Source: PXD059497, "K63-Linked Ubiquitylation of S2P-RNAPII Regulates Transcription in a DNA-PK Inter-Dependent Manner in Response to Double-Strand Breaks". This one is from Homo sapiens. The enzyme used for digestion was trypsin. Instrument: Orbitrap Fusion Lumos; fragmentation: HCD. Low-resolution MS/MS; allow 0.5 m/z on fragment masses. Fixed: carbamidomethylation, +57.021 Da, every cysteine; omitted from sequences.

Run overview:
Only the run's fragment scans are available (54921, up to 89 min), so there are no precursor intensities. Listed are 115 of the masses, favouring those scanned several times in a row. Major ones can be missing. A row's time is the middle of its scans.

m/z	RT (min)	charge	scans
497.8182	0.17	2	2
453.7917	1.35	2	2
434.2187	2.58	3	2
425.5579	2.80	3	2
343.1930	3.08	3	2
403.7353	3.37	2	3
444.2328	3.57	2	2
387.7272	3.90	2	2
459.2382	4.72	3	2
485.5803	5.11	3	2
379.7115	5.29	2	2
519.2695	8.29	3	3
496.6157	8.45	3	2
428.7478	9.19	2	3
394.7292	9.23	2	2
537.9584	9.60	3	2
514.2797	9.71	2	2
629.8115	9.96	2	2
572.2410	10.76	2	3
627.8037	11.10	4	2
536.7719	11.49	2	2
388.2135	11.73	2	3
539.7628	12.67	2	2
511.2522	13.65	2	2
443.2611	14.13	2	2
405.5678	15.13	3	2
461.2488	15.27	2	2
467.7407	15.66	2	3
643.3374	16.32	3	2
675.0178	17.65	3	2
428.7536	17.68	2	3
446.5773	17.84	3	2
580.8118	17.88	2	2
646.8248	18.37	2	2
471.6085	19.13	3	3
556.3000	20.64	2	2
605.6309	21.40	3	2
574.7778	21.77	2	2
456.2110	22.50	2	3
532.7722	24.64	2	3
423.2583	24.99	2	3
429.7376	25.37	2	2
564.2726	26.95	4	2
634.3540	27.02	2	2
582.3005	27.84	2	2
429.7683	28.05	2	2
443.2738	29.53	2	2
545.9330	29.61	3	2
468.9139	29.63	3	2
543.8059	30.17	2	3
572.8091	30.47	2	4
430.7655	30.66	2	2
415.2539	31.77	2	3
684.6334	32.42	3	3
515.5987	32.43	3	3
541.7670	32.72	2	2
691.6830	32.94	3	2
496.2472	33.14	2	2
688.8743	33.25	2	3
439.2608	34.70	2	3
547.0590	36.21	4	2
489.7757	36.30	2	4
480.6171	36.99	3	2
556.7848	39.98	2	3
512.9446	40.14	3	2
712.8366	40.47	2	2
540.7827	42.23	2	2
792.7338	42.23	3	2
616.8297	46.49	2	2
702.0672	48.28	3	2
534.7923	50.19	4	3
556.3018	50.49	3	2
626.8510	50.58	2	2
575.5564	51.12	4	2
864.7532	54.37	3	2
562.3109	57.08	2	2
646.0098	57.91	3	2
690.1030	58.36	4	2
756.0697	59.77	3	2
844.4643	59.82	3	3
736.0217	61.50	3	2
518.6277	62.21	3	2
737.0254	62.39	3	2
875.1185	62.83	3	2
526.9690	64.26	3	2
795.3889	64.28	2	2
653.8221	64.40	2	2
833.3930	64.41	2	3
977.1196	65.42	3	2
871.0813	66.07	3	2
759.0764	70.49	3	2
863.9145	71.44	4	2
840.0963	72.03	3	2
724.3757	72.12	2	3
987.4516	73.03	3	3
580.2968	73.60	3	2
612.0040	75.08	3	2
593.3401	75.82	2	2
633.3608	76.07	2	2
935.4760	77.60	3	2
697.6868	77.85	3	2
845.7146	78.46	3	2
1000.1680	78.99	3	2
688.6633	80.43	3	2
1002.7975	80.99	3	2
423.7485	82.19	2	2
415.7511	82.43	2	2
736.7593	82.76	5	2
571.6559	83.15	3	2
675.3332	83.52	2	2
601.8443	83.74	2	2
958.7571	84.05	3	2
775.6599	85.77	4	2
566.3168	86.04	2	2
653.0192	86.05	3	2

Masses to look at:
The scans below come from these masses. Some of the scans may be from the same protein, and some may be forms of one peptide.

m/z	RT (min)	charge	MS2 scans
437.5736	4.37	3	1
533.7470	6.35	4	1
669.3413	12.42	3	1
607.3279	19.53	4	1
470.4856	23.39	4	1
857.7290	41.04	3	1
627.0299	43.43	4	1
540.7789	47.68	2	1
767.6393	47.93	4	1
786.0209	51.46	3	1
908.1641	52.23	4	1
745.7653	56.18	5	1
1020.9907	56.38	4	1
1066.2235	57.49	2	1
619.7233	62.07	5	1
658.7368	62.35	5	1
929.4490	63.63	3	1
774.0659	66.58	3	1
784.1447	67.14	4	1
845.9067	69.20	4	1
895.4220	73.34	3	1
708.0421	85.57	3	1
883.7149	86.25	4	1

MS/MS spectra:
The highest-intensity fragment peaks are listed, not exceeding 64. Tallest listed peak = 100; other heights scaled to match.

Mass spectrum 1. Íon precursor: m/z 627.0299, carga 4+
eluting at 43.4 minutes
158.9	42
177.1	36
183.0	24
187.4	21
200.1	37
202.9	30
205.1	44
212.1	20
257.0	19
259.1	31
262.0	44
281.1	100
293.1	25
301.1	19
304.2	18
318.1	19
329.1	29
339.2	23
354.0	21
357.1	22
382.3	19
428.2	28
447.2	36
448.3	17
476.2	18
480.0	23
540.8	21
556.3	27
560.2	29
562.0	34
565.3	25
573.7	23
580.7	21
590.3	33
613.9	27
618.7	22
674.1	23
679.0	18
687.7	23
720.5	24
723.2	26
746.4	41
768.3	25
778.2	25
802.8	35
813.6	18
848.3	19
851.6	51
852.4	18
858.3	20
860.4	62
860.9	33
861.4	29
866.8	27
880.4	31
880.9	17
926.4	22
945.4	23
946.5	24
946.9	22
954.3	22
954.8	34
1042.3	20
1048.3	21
Peptide candidates:
  KVEAKKEESEESDDDMGFGLFD [90%]
Assigned peaks:
| m/z | ion |
|---|---|
| 200.1 | a2 |
| 281.1 | y2 |
| 329.1 | a3 |
| 339.2 | b3-H2O |
| 357.1 | b3 |
| 428.2 | b4 |
| 556.3 | b5 |
| 679.0 | b12-H2O^2+ |
| 768.3 | y7-H2O |
| 802.8 | b14^2+ |
| 813.6 | b7 |
| 860.4 | b15^2+ |
| 926.4 | b16^2+ |
| 945.4 | b17-H2O^2+ |
| 954.8 | b17^2+ |

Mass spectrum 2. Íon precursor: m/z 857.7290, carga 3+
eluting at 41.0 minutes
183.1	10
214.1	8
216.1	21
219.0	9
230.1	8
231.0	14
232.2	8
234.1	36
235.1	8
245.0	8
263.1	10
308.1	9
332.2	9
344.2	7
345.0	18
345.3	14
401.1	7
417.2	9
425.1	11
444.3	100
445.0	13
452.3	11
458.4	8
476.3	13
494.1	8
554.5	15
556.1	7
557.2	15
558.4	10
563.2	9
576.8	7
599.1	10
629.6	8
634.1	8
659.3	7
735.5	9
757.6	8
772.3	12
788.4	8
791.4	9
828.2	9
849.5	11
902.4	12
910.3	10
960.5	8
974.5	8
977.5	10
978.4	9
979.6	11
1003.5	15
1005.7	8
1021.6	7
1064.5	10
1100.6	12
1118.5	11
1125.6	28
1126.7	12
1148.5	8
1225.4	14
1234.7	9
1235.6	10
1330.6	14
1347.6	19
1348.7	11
Peptide candidates:
  SKKGGEFDEFVNDDTDDDLPISK [99%]
Assigned peaks:
| m/z | ion |
|---|---|
| 216.1 | b2 |
| 234.1 | y2 |
| 344.2 | b3 |
| 444.3 | y4 |
| 458.4 | b5 |
| 634.1 | b17^3+ |
| 788.4 | y14-H2O^2+ |
| 849.5 | b8 |
| 902.4 | y8 |
| 960.5 | b9-H2O |
| 1003.5 | y9 |
| 1064.5 | b19^2+ |
| 1118.5 | y10 |
| 1125.6 | b10 |
| 1126.7 | b10 iso1 |
| 1330.6 | y12-NH3 |
| 1347.6 | y12 |
| 1348.7 | y12 iso1 |

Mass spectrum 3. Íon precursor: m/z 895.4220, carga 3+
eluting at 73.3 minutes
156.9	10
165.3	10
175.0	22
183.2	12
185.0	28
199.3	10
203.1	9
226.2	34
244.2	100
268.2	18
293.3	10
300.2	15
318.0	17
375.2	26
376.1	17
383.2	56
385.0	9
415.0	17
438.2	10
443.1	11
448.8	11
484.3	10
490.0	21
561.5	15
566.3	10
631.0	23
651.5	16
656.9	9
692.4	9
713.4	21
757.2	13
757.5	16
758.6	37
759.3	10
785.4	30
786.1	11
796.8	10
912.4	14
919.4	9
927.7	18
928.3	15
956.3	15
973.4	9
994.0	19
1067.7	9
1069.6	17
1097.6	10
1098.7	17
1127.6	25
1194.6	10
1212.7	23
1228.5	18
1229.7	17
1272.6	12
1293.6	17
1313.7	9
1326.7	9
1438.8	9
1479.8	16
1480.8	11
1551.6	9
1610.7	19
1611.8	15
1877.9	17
Peptide candidates:
  DSDDGPIMWVRPGEQMIPVADMPK [90%]
Assigned peaks:
| m/z | ion |
|---|---|
| 175.0 | a2 |
| 185.0 | b2-H2O |
| 203.1 | b2 |
| 226.2 | y2-H2O |
| 244.2 | y2 |
| 318.0 | b3 |
| 375.2 | y3 |
| 415.0 | b4-H2O |
| 490.0 | b5 or y4 |
| 927.7 | y16^2+ |
| 1272.6 | b11 |

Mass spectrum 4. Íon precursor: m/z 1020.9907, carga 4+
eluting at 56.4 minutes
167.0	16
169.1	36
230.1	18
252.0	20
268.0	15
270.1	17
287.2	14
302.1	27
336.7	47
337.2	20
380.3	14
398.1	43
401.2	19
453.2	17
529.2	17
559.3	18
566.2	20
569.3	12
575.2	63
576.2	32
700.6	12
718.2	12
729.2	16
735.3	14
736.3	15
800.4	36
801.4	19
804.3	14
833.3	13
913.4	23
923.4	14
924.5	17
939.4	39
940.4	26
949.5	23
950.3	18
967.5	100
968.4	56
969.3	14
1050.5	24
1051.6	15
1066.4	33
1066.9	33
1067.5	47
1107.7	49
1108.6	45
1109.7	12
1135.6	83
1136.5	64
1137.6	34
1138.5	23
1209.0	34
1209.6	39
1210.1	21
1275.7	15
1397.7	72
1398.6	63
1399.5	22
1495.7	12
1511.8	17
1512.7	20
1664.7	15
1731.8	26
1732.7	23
Peptide candidates:
  RPSYAPPPTPAPATQMPSTPGFVGYN(deam)PYSHLAYNNYR [55%]
  RPSYAPPPTPAPATQMPSTPGFVGYNPYSHLAYNNYR isolated at M+1 [30%]
  RPSYAPPPTPAPATQ(deam)MPSTPGFVGYNPYSHLAYNNYR [5%]
Assigned peaks for the first candidate:
| m/z | ion |
|---|---|
| 336.7 | b6^2+ |
| 401.2 | y6^2+ |
| 566.2 | y4 |
| 569.3 | y9^2+ |
| 575.2 | b5 |
| 576.2 | b5 iso1 |
| 800.4 | y6 |
| 801.4 | y6 iso1 |
| 913.4 | y7 |
| 924.5 | b18^2+ |
| 949.5 | b9-H2O |
| 950.3 | b9-H2O iso1 |
| 967.5 | b9 |
| 968.4 | b9 iso1 |
| 1050.5 | y8 |
| 1051.6 | y8 iso1 |
| 1067.5 | y18^2+ |
| 1135.6 | b11 |
| 1136.5 | b11 iso1 |
| 1137.6 | y9 |
| 1138.5 | y9 iso1 |
| 1209.6 | y21^2+ |
| 1397.7 | y11 |
| 1398.6 | y11 iso1 |
| 1495.7 | y12-NH3 |
| 1512.7 | y12 |

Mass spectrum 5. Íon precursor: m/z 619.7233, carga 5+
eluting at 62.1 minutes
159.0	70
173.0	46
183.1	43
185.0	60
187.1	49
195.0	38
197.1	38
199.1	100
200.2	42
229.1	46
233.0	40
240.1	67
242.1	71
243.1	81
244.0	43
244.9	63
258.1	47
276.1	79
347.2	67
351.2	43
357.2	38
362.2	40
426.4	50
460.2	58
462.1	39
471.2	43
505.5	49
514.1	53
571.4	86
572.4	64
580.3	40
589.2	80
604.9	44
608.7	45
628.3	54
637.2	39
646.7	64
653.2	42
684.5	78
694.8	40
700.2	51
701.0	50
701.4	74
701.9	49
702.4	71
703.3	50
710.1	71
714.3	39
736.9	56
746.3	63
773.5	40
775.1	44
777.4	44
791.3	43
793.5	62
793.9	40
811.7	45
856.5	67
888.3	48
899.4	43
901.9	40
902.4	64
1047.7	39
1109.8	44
Peptide candidates: not identified

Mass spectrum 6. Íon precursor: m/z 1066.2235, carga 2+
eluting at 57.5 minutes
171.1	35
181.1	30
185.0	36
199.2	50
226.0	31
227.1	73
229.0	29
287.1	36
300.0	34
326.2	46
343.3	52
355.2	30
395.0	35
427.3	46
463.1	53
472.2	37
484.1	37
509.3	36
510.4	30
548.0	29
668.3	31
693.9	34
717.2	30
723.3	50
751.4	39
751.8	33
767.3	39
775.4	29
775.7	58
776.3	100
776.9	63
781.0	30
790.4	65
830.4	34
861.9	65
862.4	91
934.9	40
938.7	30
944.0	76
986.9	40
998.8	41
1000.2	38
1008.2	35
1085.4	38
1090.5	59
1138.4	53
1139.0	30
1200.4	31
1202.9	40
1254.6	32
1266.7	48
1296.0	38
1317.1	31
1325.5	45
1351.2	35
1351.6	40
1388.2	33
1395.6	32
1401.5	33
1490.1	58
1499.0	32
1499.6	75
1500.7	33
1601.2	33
Peptide candidates: none found

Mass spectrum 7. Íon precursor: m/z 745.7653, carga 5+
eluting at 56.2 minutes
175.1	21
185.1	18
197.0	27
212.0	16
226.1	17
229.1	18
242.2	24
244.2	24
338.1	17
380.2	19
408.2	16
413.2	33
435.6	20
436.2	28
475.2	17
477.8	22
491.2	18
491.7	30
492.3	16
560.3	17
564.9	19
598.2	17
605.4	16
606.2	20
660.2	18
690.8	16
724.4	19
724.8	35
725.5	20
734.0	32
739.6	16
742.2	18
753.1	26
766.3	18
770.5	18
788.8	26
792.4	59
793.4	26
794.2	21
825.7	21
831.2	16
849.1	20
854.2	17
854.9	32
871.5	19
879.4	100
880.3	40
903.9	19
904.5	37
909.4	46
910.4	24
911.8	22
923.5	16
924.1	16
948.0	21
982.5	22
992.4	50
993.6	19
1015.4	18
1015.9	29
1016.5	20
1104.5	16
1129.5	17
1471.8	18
Peptide candidates:
  QLIHIEHQPNGGASVIHAYSNELSHLSPMEMER [99%]
Assigned peaks:
| m/z | ion |
|---|---|
| 175.1 | y1 |
| 242.2 | b2 |
| 338.1 | b3-NH3 |
| 436.2 | b7^2+ |
| 475.2 | b4-NH3 |
| 605.4 | b5 |
| 606.2 | b10^2+ |
| 792.4 | y6 |
| 793.4 | y6 iso1 |
| 871.5 | b7 |
| 879.4 | y7 |
| 880.3 | y7 iso1 |
| 909.4 | y25^3+ |
| 911.8 | y15^2+ or b25^3+ |
| 982.5 | b8-NH3 |
| 992.4 | y8 |
| 993.6 | y8 iso1 |
| 1015.9 | y17^2+ |
| 1129.5 | y9 |

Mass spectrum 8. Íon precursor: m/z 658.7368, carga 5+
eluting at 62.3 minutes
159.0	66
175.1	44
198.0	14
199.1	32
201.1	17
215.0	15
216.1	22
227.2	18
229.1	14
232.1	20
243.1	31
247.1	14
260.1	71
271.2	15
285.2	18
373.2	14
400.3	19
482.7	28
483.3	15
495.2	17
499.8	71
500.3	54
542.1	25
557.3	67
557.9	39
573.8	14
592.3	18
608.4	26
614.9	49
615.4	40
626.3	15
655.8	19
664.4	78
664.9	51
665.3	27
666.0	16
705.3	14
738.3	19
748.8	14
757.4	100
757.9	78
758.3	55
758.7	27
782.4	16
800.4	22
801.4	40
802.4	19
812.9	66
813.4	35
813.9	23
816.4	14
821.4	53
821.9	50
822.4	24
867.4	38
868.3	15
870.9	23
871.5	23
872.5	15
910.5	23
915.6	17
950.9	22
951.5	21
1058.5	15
Peptide candidates:
  MQLDLHEPPLSQCVQWVDDAKLNQLRR [99%]
Assigned peaks:
| m/z | ion |
|---|---|
| 159.0 | imm W |
| 175.1 | y1 |
| 232.1 | a2 |
| 260.1 | b2 |
| 373.2 | b3 |
| 400.3 | y6^2+ |
| 482.7 | b8^2+ |
| 499.8 | y8^2+ |
| 557.3 | y9^2+ |
| 614.9 | y10^2+ |
| 664.4 | y11^2+ |
| 738.3 | b6 |
| 757.4 | y12^2+ |
| 782.4 | y6-NH3 |
| 821.4 | y13^2+ |
| 867.4 | b7 |
| 868.3 | b7 iso1 |
| 870.9 | y14^2+ |
| 910.5 | y7-NH3 |
| 950.9 | y15^2+ |
| 1058.5 | y17^2+ |

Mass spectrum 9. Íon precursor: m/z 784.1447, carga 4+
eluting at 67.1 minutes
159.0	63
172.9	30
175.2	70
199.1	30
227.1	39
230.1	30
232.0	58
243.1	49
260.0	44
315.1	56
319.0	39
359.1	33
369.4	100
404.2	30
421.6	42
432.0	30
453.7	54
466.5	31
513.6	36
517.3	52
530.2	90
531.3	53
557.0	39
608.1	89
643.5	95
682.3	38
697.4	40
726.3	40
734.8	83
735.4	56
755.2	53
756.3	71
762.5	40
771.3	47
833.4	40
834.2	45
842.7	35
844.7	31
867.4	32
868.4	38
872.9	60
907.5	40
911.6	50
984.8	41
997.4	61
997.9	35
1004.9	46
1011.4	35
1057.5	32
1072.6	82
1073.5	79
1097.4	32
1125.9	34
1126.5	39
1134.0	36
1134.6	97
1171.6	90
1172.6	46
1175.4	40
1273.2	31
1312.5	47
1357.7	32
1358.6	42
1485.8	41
Compared with scan 8, this peptide measures about 156.10 Da lighter. The peaks in common include that scan's b7 and y1. Moved by the same mass, divided by the ion's charge: that scan's y15^2+ to 872.9 (y14^2+ here).
Peptide candidates:
  MQLDLHEPPLSQCVQWVDDAKLNQLR [99%]
Assigned peaks:
| m/z | ion |
|---|---|
| 159.0 | imm W |
| 175.2 | y1 |
| 530.2 | y4 |
| 643.5 | y5 |
| 842.7 | y7 |
| 867.4 | b7 |
| 872.9 | y14^2+ |
| 1072.6 | y9 |
| 1134.6 | y19^2+ |
| 1171.6 | y10 |
| 1172.6 | y10 iso1 |
| 1357.7 | y11 |
| 1485.8 | y12 |

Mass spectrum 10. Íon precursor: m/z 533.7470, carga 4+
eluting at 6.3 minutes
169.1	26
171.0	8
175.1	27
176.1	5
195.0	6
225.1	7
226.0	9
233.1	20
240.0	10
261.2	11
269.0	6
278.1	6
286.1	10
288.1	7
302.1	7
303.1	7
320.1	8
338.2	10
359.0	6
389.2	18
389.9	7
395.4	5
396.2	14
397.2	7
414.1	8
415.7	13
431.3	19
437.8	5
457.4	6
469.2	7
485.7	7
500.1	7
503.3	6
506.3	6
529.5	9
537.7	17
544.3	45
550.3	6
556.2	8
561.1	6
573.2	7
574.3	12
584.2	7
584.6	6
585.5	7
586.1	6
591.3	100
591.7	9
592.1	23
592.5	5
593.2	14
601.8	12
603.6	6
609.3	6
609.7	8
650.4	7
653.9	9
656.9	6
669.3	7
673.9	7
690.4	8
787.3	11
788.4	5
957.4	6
Peptide candidates:
  GGGGGGRGGGGWGSWGGGRGGGGGAGK isolated at M+2 [75%]
  none of these [25%]
Assigned peaks:
| m/z | ion |
|---|---|
| 286.1 | b5 |
| 389.2 | y5 |
| 415.7 | y11^2+ |
| 485.7 | b13^2+ |
| 503.3 | y7 |
| 529.5 | b14^2+ |
| 556.2 | b8 |
| 609.3 | y15^2+ |
| 653.9 | y24^3+ |

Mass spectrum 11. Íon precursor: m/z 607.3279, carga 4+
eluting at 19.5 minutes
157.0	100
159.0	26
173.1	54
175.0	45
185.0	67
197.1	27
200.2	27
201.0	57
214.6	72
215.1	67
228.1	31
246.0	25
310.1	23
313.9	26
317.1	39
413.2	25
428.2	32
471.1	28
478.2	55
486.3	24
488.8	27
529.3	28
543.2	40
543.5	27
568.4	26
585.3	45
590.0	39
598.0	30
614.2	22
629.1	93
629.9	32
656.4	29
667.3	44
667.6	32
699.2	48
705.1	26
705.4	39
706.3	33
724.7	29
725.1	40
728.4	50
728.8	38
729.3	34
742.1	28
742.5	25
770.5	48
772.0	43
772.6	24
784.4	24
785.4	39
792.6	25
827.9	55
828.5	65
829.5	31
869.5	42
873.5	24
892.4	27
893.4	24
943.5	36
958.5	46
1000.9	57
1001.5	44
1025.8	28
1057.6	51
Peptide candidates:
  IAELDTEAKNEKESLVIDRPR [99%]
Assigned peaks:
| m/z | ion |
|---|---|
| 157.0 | a2 or y1-H2O |
| 175.0 | y1 |
| 185.0 | b2 |
| 313.9 | b3 |
| 428.2 | y3 |
| 486.3 | b9^2+ |
| 543.2 | y4 or b10^2+ |
| 656.4 | y5 |
| 667.3 | b18^3+ or y17^3+ |
| 705.1 | y18^3+ |
| 728.4 | y12^2+ |
| 792.6 | y13^2+ |
| 827.9 | y14^2+ |
| 892.4 | y15^2+ |
| 1000.9 | y17^2+ |

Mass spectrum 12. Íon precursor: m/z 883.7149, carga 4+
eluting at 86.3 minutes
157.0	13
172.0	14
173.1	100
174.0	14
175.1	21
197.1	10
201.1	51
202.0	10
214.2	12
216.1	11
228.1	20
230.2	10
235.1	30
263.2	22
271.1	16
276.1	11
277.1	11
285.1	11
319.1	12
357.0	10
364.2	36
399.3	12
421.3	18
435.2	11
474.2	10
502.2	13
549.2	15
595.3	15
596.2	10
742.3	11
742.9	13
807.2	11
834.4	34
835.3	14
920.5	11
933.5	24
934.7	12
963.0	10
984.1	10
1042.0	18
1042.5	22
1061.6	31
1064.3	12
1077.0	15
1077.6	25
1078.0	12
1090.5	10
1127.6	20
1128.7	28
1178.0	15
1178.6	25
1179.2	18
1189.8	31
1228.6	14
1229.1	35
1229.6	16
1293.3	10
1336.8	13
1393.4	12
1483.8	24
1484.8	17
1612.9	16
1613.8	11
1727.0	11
Peptide candidates:
  TVYVGNLNSQTTTADQLLEFFKQVGEVKFVR [99%]
Assigned peaks:
| m/z | ion |
|---|---|
| 157.0 | y1-H2O |
| 173.1 | a2 |
| 175.1 | y1 |
| 201.1 | b2 |
| 364.2 | b3 |
| 421.3 | y3 |
| 435.2 | a4 |
| 502.2 | b5-H2O |
| 549.2 | y4 |
| 595.3 | y10^2+ |
| 807.2 | y13^2+ |
| 834.4 | y7 |
| 835.3 | y7 iso1 |
| 920.5 | a9 or y15^2+ |
| 933.5 | y8 |
| 934.7 | y8 iso1 |
| 984.1 | y16^2+ |
| 1042.0 | y17^2+ |
| 1061.6 | y9 |
| 1077.6 | y18^2+ |
| 1127.6 | y19^2+ |
| 1178.6 | y20^2+ |
| 1189.8 | y10 |
| 1229.1 | y21^2+ |
| 1336.8 | y11 |
| 1393.4 | y24^2+ |
| 1483.8 | y12 |
| 1484.8 | y12 iso1 |
| 1612.9 | y13 |
| 1613.8 | y13 iso1 |

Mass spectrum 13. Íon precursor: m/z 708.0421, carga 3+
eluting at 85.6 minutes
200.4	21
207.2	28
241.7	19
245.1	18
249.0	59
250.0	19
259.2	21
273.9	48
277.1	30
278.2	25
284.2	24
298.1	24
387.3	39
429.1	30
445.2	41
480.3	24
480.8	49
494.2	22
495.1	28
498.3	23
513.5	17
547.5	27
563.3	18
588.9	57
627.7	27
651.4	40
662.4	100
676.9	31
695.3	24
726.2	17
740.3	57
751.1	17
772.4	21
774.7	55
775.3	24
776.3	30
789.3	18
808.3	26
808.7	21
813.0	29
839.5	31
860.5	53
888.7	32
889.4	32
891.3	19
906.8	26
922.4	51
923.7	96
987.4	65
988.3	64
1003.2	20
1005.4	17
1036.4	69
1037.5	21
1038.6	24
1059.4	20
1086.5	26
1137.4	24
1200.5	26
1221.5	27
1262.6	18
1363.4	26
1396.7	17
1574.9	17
Peptide candidates:
  FEVLRENVVNFIDCLVR [99%]
Assigned peaks:
| m/z | ion |
|---|---|
| 249.0 | a2 |
| 259.2 | b2-H2O |
| 273.9 | y2 |
| 277.1 | b2 |
| 387.3 | y3 |
| 445.2 | b7^2+ |
| 494.2 | b8^2+ |
| 547.5 | y4 |
| 662.4 | y5 |
| 775.3 | y6 |
| 888.7 | b7 |
| 922.4 | y7 |
| 923.7 | y15^2+ |
| 987.4 | b8 |
| 1036.4 | y8 |
| 1037.5 | y8 iso1 |
| 1086.5 | b9 |
| 1200.5 | b10 |

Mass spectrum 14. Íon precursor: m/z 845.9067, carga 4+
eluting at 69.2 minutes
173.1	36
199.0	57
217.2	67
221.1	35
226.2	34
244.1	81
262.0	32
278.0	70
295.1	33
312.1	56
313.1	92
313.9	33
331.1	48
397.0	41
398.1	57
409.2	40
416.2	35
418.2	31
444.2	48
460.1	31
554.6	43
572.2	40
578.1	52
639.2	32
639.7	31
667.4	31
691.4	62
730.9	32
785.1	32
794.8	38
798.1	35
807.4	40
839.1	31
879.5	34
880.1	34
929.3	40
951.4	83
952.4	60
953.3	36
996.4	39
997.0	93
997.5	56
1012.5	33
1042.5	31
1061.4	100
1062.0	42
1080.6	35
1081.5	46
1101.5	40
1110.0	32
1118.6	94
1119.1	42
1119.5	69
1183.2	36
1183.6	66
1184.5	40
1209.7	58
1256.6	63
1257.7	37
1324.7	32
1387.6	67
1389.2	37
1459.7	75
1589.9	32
Peptide candidates:
  GGESIYGGFFEDESFAVKHNKEFLLSMANR isolated at M+1 [95%]
  GGESIYGGFFEDESFAVKHN(deam)KEFLLSMANR [5%]
Assigned peaks for the first candidate:
| m/z | ion |
|---|---|
| 244.1 | b3 |
| 313.1 | b4-H2O |
| 331.1 | b4 |
| 444.2 | b5 |
| 578.1 | y5 |
| 691.4 | y6 |
| 879.5 | y15^2+ |
| 951.4 | y8 |
| 952.4 | y8 iso1 |
| 997.0 | y17^2+ |
| 1061.4 | y18^2+ |
| 1080.6 | y9 |
| 1118.6 | y19^2+ |
| 1183.2 | y20^2+ |
| 1256.6 | y21^2+ |
| 1387.6 | y24^2+ |
| 1459.7 | y12 |

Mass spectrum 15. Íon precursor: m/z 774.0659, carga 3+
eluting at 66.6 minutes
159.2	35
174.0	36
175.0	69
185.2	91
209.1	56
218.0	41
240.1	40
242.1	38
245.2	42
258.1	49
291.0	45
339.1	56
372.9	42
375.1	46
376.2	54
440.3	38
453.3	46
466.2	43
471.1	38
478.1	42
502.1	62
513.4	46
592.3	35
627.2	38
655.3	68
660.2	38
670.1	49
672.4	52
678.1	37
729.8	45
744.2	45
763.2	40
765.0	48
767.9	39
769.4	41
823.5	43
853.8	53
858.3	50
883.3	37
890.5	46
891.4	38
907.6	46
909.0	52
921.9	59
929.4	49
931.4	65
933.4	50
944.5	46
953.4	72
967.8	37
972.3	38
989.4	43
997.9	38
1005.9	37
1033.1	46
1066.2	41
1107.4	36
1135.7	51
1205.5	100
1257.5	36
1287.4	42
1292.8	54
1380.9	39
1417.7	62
Peptide candidates:
  ITKDVICFHAEDFLEVVQR isolated at M+1 [45%]
  none of these [55%]
Assigned peaks:
| m/z | ion |
|---|---|
| 175.0 | y1 |
| 767.9 | parent-H2O^3+ |
| 890.5 | y7 |
| 931.4 | y15^2+ |
| 989.4 | y16^2+ |
| 1205.5 | y10 |

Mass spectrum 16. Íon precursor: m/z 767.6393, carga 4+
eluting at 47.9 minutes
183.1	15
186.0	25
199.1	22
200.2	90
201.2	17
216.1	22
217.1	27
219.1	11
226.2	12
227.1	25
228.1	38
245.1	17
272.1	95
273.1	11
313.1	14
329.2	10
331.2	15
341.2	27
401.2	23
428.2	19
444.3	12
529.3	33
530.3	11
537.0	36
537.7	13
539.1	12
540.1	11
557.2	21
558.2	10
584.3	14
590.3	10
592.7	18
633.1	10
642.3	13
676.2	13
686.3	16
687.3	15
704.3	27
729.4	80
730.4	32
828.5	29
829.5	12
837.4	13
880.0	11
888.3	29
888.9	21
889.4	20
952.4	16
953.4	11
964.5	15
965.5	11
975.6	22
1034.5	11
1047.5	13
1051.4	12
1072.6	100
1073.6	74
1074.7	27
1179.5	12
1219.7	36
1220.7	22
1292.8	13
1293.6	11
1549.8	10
Peptide candidates:
  NLDTKNYDSKIPENSEFPFVSLKEPR [99%]
Assigned peaks:
| m/z | ion |
|---|---|
| 200.2 | a2 |
| 228.1 | b2 |
| 272.1 | y2 |
| 401.2 | y3 |
| 444.3 | b4 |
| 529.3 | y4 |
| 530.3 | y4 iso1 |
| 537.0 | y9^2+ |
| 590.3 | b10^2+ |
| 592.7 | y15^3+ |
| 642.3 | y5 |
| 686.3 | b6 |
| 729.4 | y6 |
| 730.4 | y6 iso1 |
| 828.5 | y7 |
| 829.5 | y7 iso1 |
| 888.3 | y15^2+ |
| 964.5 | b8 |
| 965.5 | b8 iso1 |
| 975.6 | y8 |
| 1034.5 | b9-NH3 |
| 1051.4 | b9 |
| 1072.6 | y9 |
| 1073.6 | y9 iso1 |
| 1179.5 | b10 |
| 1219.7 | y10 |
| 1220.7 | y10 iso1 |
| 1292.8 | b11 |
| 1293.6 | b11 iso1 |
| 1549.8 | y13 |

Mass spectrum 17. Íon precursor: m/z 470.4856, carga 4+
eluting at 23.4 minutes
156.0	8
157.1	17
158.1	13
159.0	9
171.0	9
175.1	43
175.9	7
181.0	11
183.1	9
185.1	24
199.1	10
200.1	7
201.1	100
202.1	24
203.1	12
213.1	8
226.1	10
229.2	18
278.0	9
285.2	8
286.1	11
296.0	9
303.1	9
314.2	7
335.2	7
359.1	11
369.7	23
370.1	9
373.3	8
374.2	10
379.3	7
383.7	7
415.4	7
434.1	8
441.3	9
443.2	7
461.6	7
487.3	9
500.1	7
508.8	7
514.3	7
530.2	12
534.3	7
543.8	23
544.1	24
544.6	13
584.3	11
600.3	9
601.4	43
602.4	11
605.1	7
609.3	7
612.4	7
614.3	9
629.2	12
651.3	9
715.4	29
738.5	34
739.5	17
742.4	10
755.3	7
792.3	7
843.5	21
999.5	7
Peptide candidates:
  DIETTTMSNFHAQVKR isolated at M+1 [99%]
Assigned peaks:
| m/z | ion |
|---|---|
| 157.1 | y1-H2O |
| 175.1 | y1 |
| 201.1 | a2 |
| 229.2 | b2 |
| 285.2 | y2-H2O |
| 303.1 | y2 |
| 441.3 | b4-H2O |
| 443.2 | y7^2+ |
| 530.2 | y4 |
| 544.1 | y9^2+ |
| 601.4 | y5 |
| 602.4 | y5 iso1 |
| 609.3 | y10^2+ |
| 738.5 | y6 |
| 739.5 | y6 iso1 |
| 792.3 | b7 |
| 843.5 | b15-H2O^2+ |
| 999.5 | y8 |

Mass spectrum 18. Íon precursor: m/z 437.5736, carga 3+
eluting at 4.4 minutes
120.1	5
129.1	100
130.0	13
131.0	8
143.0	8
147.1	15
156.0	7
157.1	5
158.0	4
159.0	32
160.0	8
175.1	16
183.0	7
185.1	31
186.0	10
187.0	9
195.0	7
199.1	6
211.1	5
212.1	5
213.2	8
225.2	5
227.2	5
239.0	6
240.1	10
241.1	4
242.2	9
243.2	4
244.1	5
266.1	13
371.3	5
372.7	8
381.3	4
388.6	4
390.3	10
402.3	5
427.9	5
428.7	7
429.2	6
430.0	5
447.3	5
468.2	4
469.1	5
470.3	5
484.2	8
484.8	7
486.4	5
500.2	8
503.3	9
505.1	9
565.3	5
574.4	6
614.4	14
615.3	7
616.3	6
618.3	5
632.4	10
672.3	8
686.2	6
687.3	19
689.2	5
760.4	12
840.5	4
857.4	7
Peptide candidates:
  VLLQGKGDSEHK [90%]
Assigned peaks:
| m/z | ion |
|---|---|
| 129.1 | y1-H2O |
| 147.1 | y1 |
| 185.1 | a2 |
| 213.2 | b2 |
| 266.1 | y2-H2O |
| 429.2 | y8^2+ |
| 484.2 | y9-H2O^2+ |
| 500.2 | y4 |
| 672.3 | y6 |
| 857.4 | y8 |

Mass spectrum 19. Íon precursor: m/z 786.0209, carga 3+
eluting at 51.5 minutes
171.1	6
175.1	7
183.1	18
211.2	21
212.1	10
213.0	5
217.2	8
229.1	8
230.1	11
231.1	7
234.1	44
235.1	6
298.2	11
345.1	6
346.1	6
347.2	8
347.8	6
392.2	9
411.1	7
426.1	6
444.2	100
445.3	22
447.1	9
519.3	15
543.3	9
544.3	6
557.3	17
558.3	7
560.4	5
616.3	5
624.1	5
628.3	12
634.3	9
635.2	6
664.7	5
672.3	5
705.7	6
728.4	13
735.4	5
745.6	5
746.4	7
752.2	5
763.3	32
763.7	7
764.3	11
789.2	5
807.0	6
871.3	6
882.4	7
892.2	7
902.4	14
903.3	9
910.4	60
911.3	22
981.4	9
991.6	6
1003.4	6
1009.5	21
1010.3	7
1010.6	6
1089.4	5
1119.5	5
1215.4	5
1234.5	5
Compared with scan 2, the neutral mass is about 215.12 Da lighter. Shared peaks include scan 2's y2, y4, y8 and y9. Shifted by that mass: that scan's b8 to 634.3 (b6 here), b10 to 910.4 (b8 here).
Peptide candidates:
  KGGEFDEFVNDDTDDDLPISK [99%]
Assigned peaks:
| m/z | ion |
|---|---|
| 217.2 | y2-NH3 |
| 234.1 | y2 |
| 347.2 | y3 |
| 444.2 | y4 |
| 445.3 | y4 iso1 |
| 519.3 | b5 |
| 557.3 | y5 |
| 558.3 | y5 iso1 |
| 616.3 | b6-H2O |
| 634.3 | b6 |
| 672.3 | y6 |
| 763.3 | b7 |
| 882.4 | a8 |
| 902.4 | y8 |
| 903.3 | y8 iso1 |
| 910.4 | b8 |
| 911.3 | b8 iso1 |
| 981.4 | a9 |
| 1003.4 | y9 |
| 1009.5 | b9 |

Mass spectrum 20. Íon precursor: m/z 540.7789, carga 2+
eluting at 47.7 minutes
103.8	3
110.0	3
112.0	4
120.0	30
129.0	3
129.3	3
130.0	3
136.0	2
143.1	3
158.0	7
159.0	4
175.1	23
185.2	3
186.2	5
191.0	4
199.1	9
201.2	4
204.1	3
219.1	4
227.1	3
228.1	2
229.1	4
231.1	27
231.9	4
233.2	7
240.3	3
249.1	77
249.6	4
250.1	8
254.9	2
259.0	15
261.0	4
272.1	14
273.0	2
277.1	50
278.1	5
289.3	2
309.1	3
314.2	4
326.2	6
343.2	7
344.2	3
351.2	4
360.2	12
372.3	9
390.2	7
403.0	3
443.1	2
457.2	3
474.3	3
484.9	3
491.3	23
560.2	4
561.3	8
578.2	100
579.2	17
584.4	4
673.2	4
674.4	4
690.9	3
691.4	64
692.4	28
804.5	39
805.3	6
Peptide candidates:
  EFLLSMANR [99%]
Assigned peaks:
| m/z | ion |
|---|---|
| 120.0 | imm F |
| 175.1 | y1 |
| 249.1 | a2 |
| 259.0 | b2-H2O |
| 272.1 | y2-NH3 |
| 277.1 | b2 |
| 289.3 | y2 |
| 343.2 | y3-NH3 |
| 360.2 | y3 |
| 372.3 | b3-H2O |
| 390.2 | b3 |
| 474.3 | y4-NH3 |
| 491.3 | y4 |
| 560.2 | y5-H2O |
| 561.3 | y5-NH3 |
| 578.2 | y5 |
| 579.2 | y5 iso1 |
| 691.4 | y6 |
| 692.4 | y6 iso1 |
| 804.5 | y7 |
| 805.3 | y7 iso1 |

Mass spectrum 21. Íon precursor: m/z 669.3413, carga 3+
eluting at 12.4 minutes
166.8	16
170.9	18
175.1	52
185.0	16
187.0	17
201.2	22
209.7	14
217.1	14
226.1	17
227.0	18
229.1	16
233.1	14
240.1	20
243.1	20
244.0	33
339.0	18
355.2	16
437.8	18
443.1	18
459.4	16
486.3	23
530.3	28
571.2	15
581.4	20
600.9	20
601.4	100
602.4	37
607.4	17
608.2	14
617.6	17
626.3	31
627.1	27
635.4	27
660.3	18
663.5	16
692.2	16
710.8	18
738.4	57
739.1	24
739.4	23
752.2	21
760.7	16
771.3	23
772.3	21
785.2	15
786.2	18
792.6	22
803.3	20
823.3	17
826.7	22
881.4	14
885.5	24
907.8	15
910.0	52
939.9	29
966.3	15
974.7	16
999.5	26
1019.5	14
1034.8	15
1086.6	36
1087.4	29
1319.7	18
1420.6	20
Peptide candidates:
  KDIETTTMSNFHAQVKR [99%]
Assigned peaks:
| m/z | ion |
|---|---|
| 175.1 | y1 |
| 226.1 | b2-H2O |
| 227.0 | b2-NH3 |
| 244.0 | b2 or b4^2+ |
| 486.3 | b4 |
| 530.3 | y4 |
| 601.4 | y5 |
| 602.4 | y5 iso1 |
| 660.3 | a6 or y11^2+ |
| 663.5 | parent-H2O^3+ |
| 738.4 | y6 |
| 739.1 | b13^2+ |
| 760.7 | y13^2+ |
| 771.3 | b7-H2O |
| 803.3 | b14^2+ |
| 885.5 | y7 |
| 939.9 | y16^2+ |
| 999.5 | y8 |
| 1086.6 | y9 |
| 1087.4 | y9 iso1 |

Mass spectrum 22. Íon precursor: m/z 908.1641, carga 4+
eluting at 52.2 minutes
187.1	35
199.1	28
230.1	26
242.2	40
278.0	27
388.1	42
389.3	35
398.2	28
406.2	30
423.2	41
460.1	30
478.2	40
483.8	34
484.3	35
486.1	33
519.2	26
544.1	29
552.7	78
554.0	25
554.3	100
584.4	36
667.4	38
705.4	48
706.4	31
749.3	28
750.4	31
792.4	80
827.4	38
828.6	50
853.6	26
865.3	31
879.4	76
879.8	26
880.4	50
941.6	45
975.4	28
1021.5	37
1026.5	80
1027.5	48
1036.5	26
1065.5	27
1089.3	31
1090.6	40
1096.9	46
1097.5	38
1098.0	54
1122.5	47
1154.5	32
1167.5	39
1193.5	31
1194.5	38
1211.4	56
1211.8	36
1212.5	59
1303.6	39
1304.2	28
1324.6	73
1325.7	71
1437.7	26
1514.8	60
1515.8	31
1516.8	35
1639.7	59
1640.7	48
Peptide candidates:
  KNDGTFSDTSSAIIPSTHMPDANSEFSSGEIQMK [90%]
Assigned peaks:
| m/z | ion |
|---|---|
| 199.1 | b4-H2O^2+ |
| 278.0 | y2 |
| 398.2 | b4-NH3 |
| 406.2 | y3 |
| 483.8 | b9^2+ |
| 519.2 | y4 |
| 705.4 | y6 |
| 750.4 | b7 |
| 792.4 | y7 |
| 865.3 | b8 |
| 879.4 | y8 |
| 1026.5 | y9 |
| 1027.5 | y9 iso1 |
| 1096.9 | y20^2+ |
| 1122.5 | b11-H2O |
| 1193.5 | b12-H2O |
| 1194.5 | b23^2+ |
| 1211.4 | b12 |
| 1324.6 | b13 |
| 1325.7 | b13 iso1 |
| 1437.7 | b14 |
| 1639.7 | y15 |
| 1640.7 | y15 iso1 |

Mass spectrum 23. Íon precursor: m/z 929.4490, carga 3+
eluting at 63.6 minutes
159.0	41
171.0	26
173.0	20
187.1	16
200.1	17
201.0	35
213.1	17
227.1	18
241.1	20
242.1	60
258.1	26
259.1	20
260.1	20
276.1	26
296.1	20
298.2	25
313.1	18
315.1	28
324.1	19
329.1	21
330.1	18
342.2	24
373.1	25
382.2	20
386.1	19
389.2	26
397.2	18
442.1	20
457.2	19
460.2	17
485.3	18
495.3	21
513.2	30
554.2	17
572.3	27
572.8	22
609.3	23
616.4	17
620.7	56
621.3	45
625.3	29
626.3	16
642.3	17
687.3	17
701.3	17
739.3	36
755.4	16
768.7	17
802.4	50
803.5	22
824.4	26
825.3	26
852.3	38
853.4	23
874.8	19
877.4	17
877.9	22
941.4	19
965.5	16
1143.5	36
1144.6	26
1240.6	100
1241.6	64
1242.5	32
Peptide candidates:
  TSALSASTLAWQAEEPPEDDANIIEK [90%]
Assigned peaks:
| m/z | ion |
|---|---|
| 159.0 | imm W |
| 171.0 | b2-H2O |
| 242.1 | b3-H2O |
| 258.1 | y2-H2O |
| 276.1 | y2 |
| 373.1 | b4 |
| 389.2 | y3 |
| 460.2 | b5 |
| 485.3 | y4-NH3 |
| 513.2 | b6-H2O |
| 572.3 | y10^2+ |
| 616.4 | y5 |
| 620.7 | y11^2+ |
| 687.3 | y6 |
| 701.3 | b8-H2O |
| 802.4 | y7 |
| 803.5 | y7 iso1 |
| 1143.5 | y10 |
| 1144.6 | y10 iso1 |
| 1240.6 | y11 |
| 1241.6 | y11 iso1 |

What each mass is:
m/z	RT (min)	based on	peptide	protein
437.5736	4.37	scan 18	VLLQGKGDSEHK	-
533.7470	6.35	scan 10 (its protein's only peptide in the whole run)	GGGGGGRGGGGWGSWGGGRGGGGGAGK isolated at M+2 (uncertain)	FBLL1, if the peptide is right (rests on one peptide)
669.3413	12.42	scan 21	KDIETTTMSNFHAQVKR	RSBN1L
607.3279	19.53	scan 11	IAELDTEAKNEKESLVIDRPR	CHD6
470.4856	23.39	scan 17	DIETTTMSNFHAQVKR isolated at M+1	RSBN1L
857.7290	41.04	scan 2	SKKGGEFDEFVNDDTDDDLPISK	CTR9
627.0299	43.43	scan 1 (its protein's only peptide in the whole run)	KVEAKKEESEESDDDMGFGLFD	RPLP1 (rests on one peptide)
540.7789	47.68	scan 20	EFLLSMANR	PPIG
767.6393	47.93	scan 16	NLDTKNYDSKIPENSEFPFVSLKEPR	RSBN1L
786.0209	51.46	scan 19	KGGEFDEFVNDDTDDDLPISK	CTR9
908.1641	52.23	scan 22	KNDGTFSDTSSAIIPSTHMPDANSEFSSGEIQMK	RAB11FIP2
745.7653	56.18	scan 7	QLIHIEHQPNGGASVIHAYSNELSHLSPMEMER	RSBN1L
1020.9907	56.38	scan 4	RPSYAPPPTPAPATQMPSTPGFVGYN(deam)PYSHLAYNNYR (modification uncertain)	SMARCE1
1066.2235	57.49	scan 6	unlabelled	-
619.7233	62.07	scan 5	unlabelled	-
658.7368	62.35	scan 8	MQLDLHEPPLSQCVQWVDDAKLNQLRR	RSBN1L
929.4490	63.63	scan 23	TSALSASTLAWQAEEPPEDDANIIEK	CHD6
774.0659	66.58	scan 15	ITKDVICFHAEDFLEVVQR isolated at M+1 (only a guess)	RSBN1L, if the peptide is right
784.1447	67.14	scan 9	MQLDLHEPPLSQCVQWVDDAKLNQLR	RSBN1L
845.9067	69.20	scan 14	GGESIYGGFFEDESFAVKHNKEFLLSMANR isolated at M+1	PPIG
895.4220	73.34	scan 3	DSDDGPIMWVRPGEQMIPVADMPK	RSBN1L
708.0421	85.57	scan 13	FEVLRENVVNFIDCLVR	ORC3
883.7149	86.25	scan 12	TVYVGNLNSQTTTADQLLEFFKQVGEVKFVR	SREK1

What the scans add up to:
- Scans 2 and 19: 2 peptides of RNA polymerase-associated protein CTR9 homolog (CTR9, Q6PD62). These scans cover residues 911-933 of its 1173 residues.
- Scans 3, 7, 8, 9, 16, 17 and 21: 7 peptides of Lysine-specific demethylase RSBN1L (RSBN1L, Q6PCB5). These scans cover residues 307-332, 347-379, 435-451, 512-535 and 623-649 of its 846 residues. Scan 15 may belong here too.
- Scans 11 and 23: 2 peptides of Chromodomain-helicase-DNA-binding protein 6 (CHD6, Q8TD26). These scans cover residues 271-296 and 1029-1049 of its 2715 residues.
- Scans 14 and 20: 2 peptides of Peptidyl-prolyl cis-trans isomerase G (PPIG, Q13427). These scans cover residues 86-115 of its 754 residues.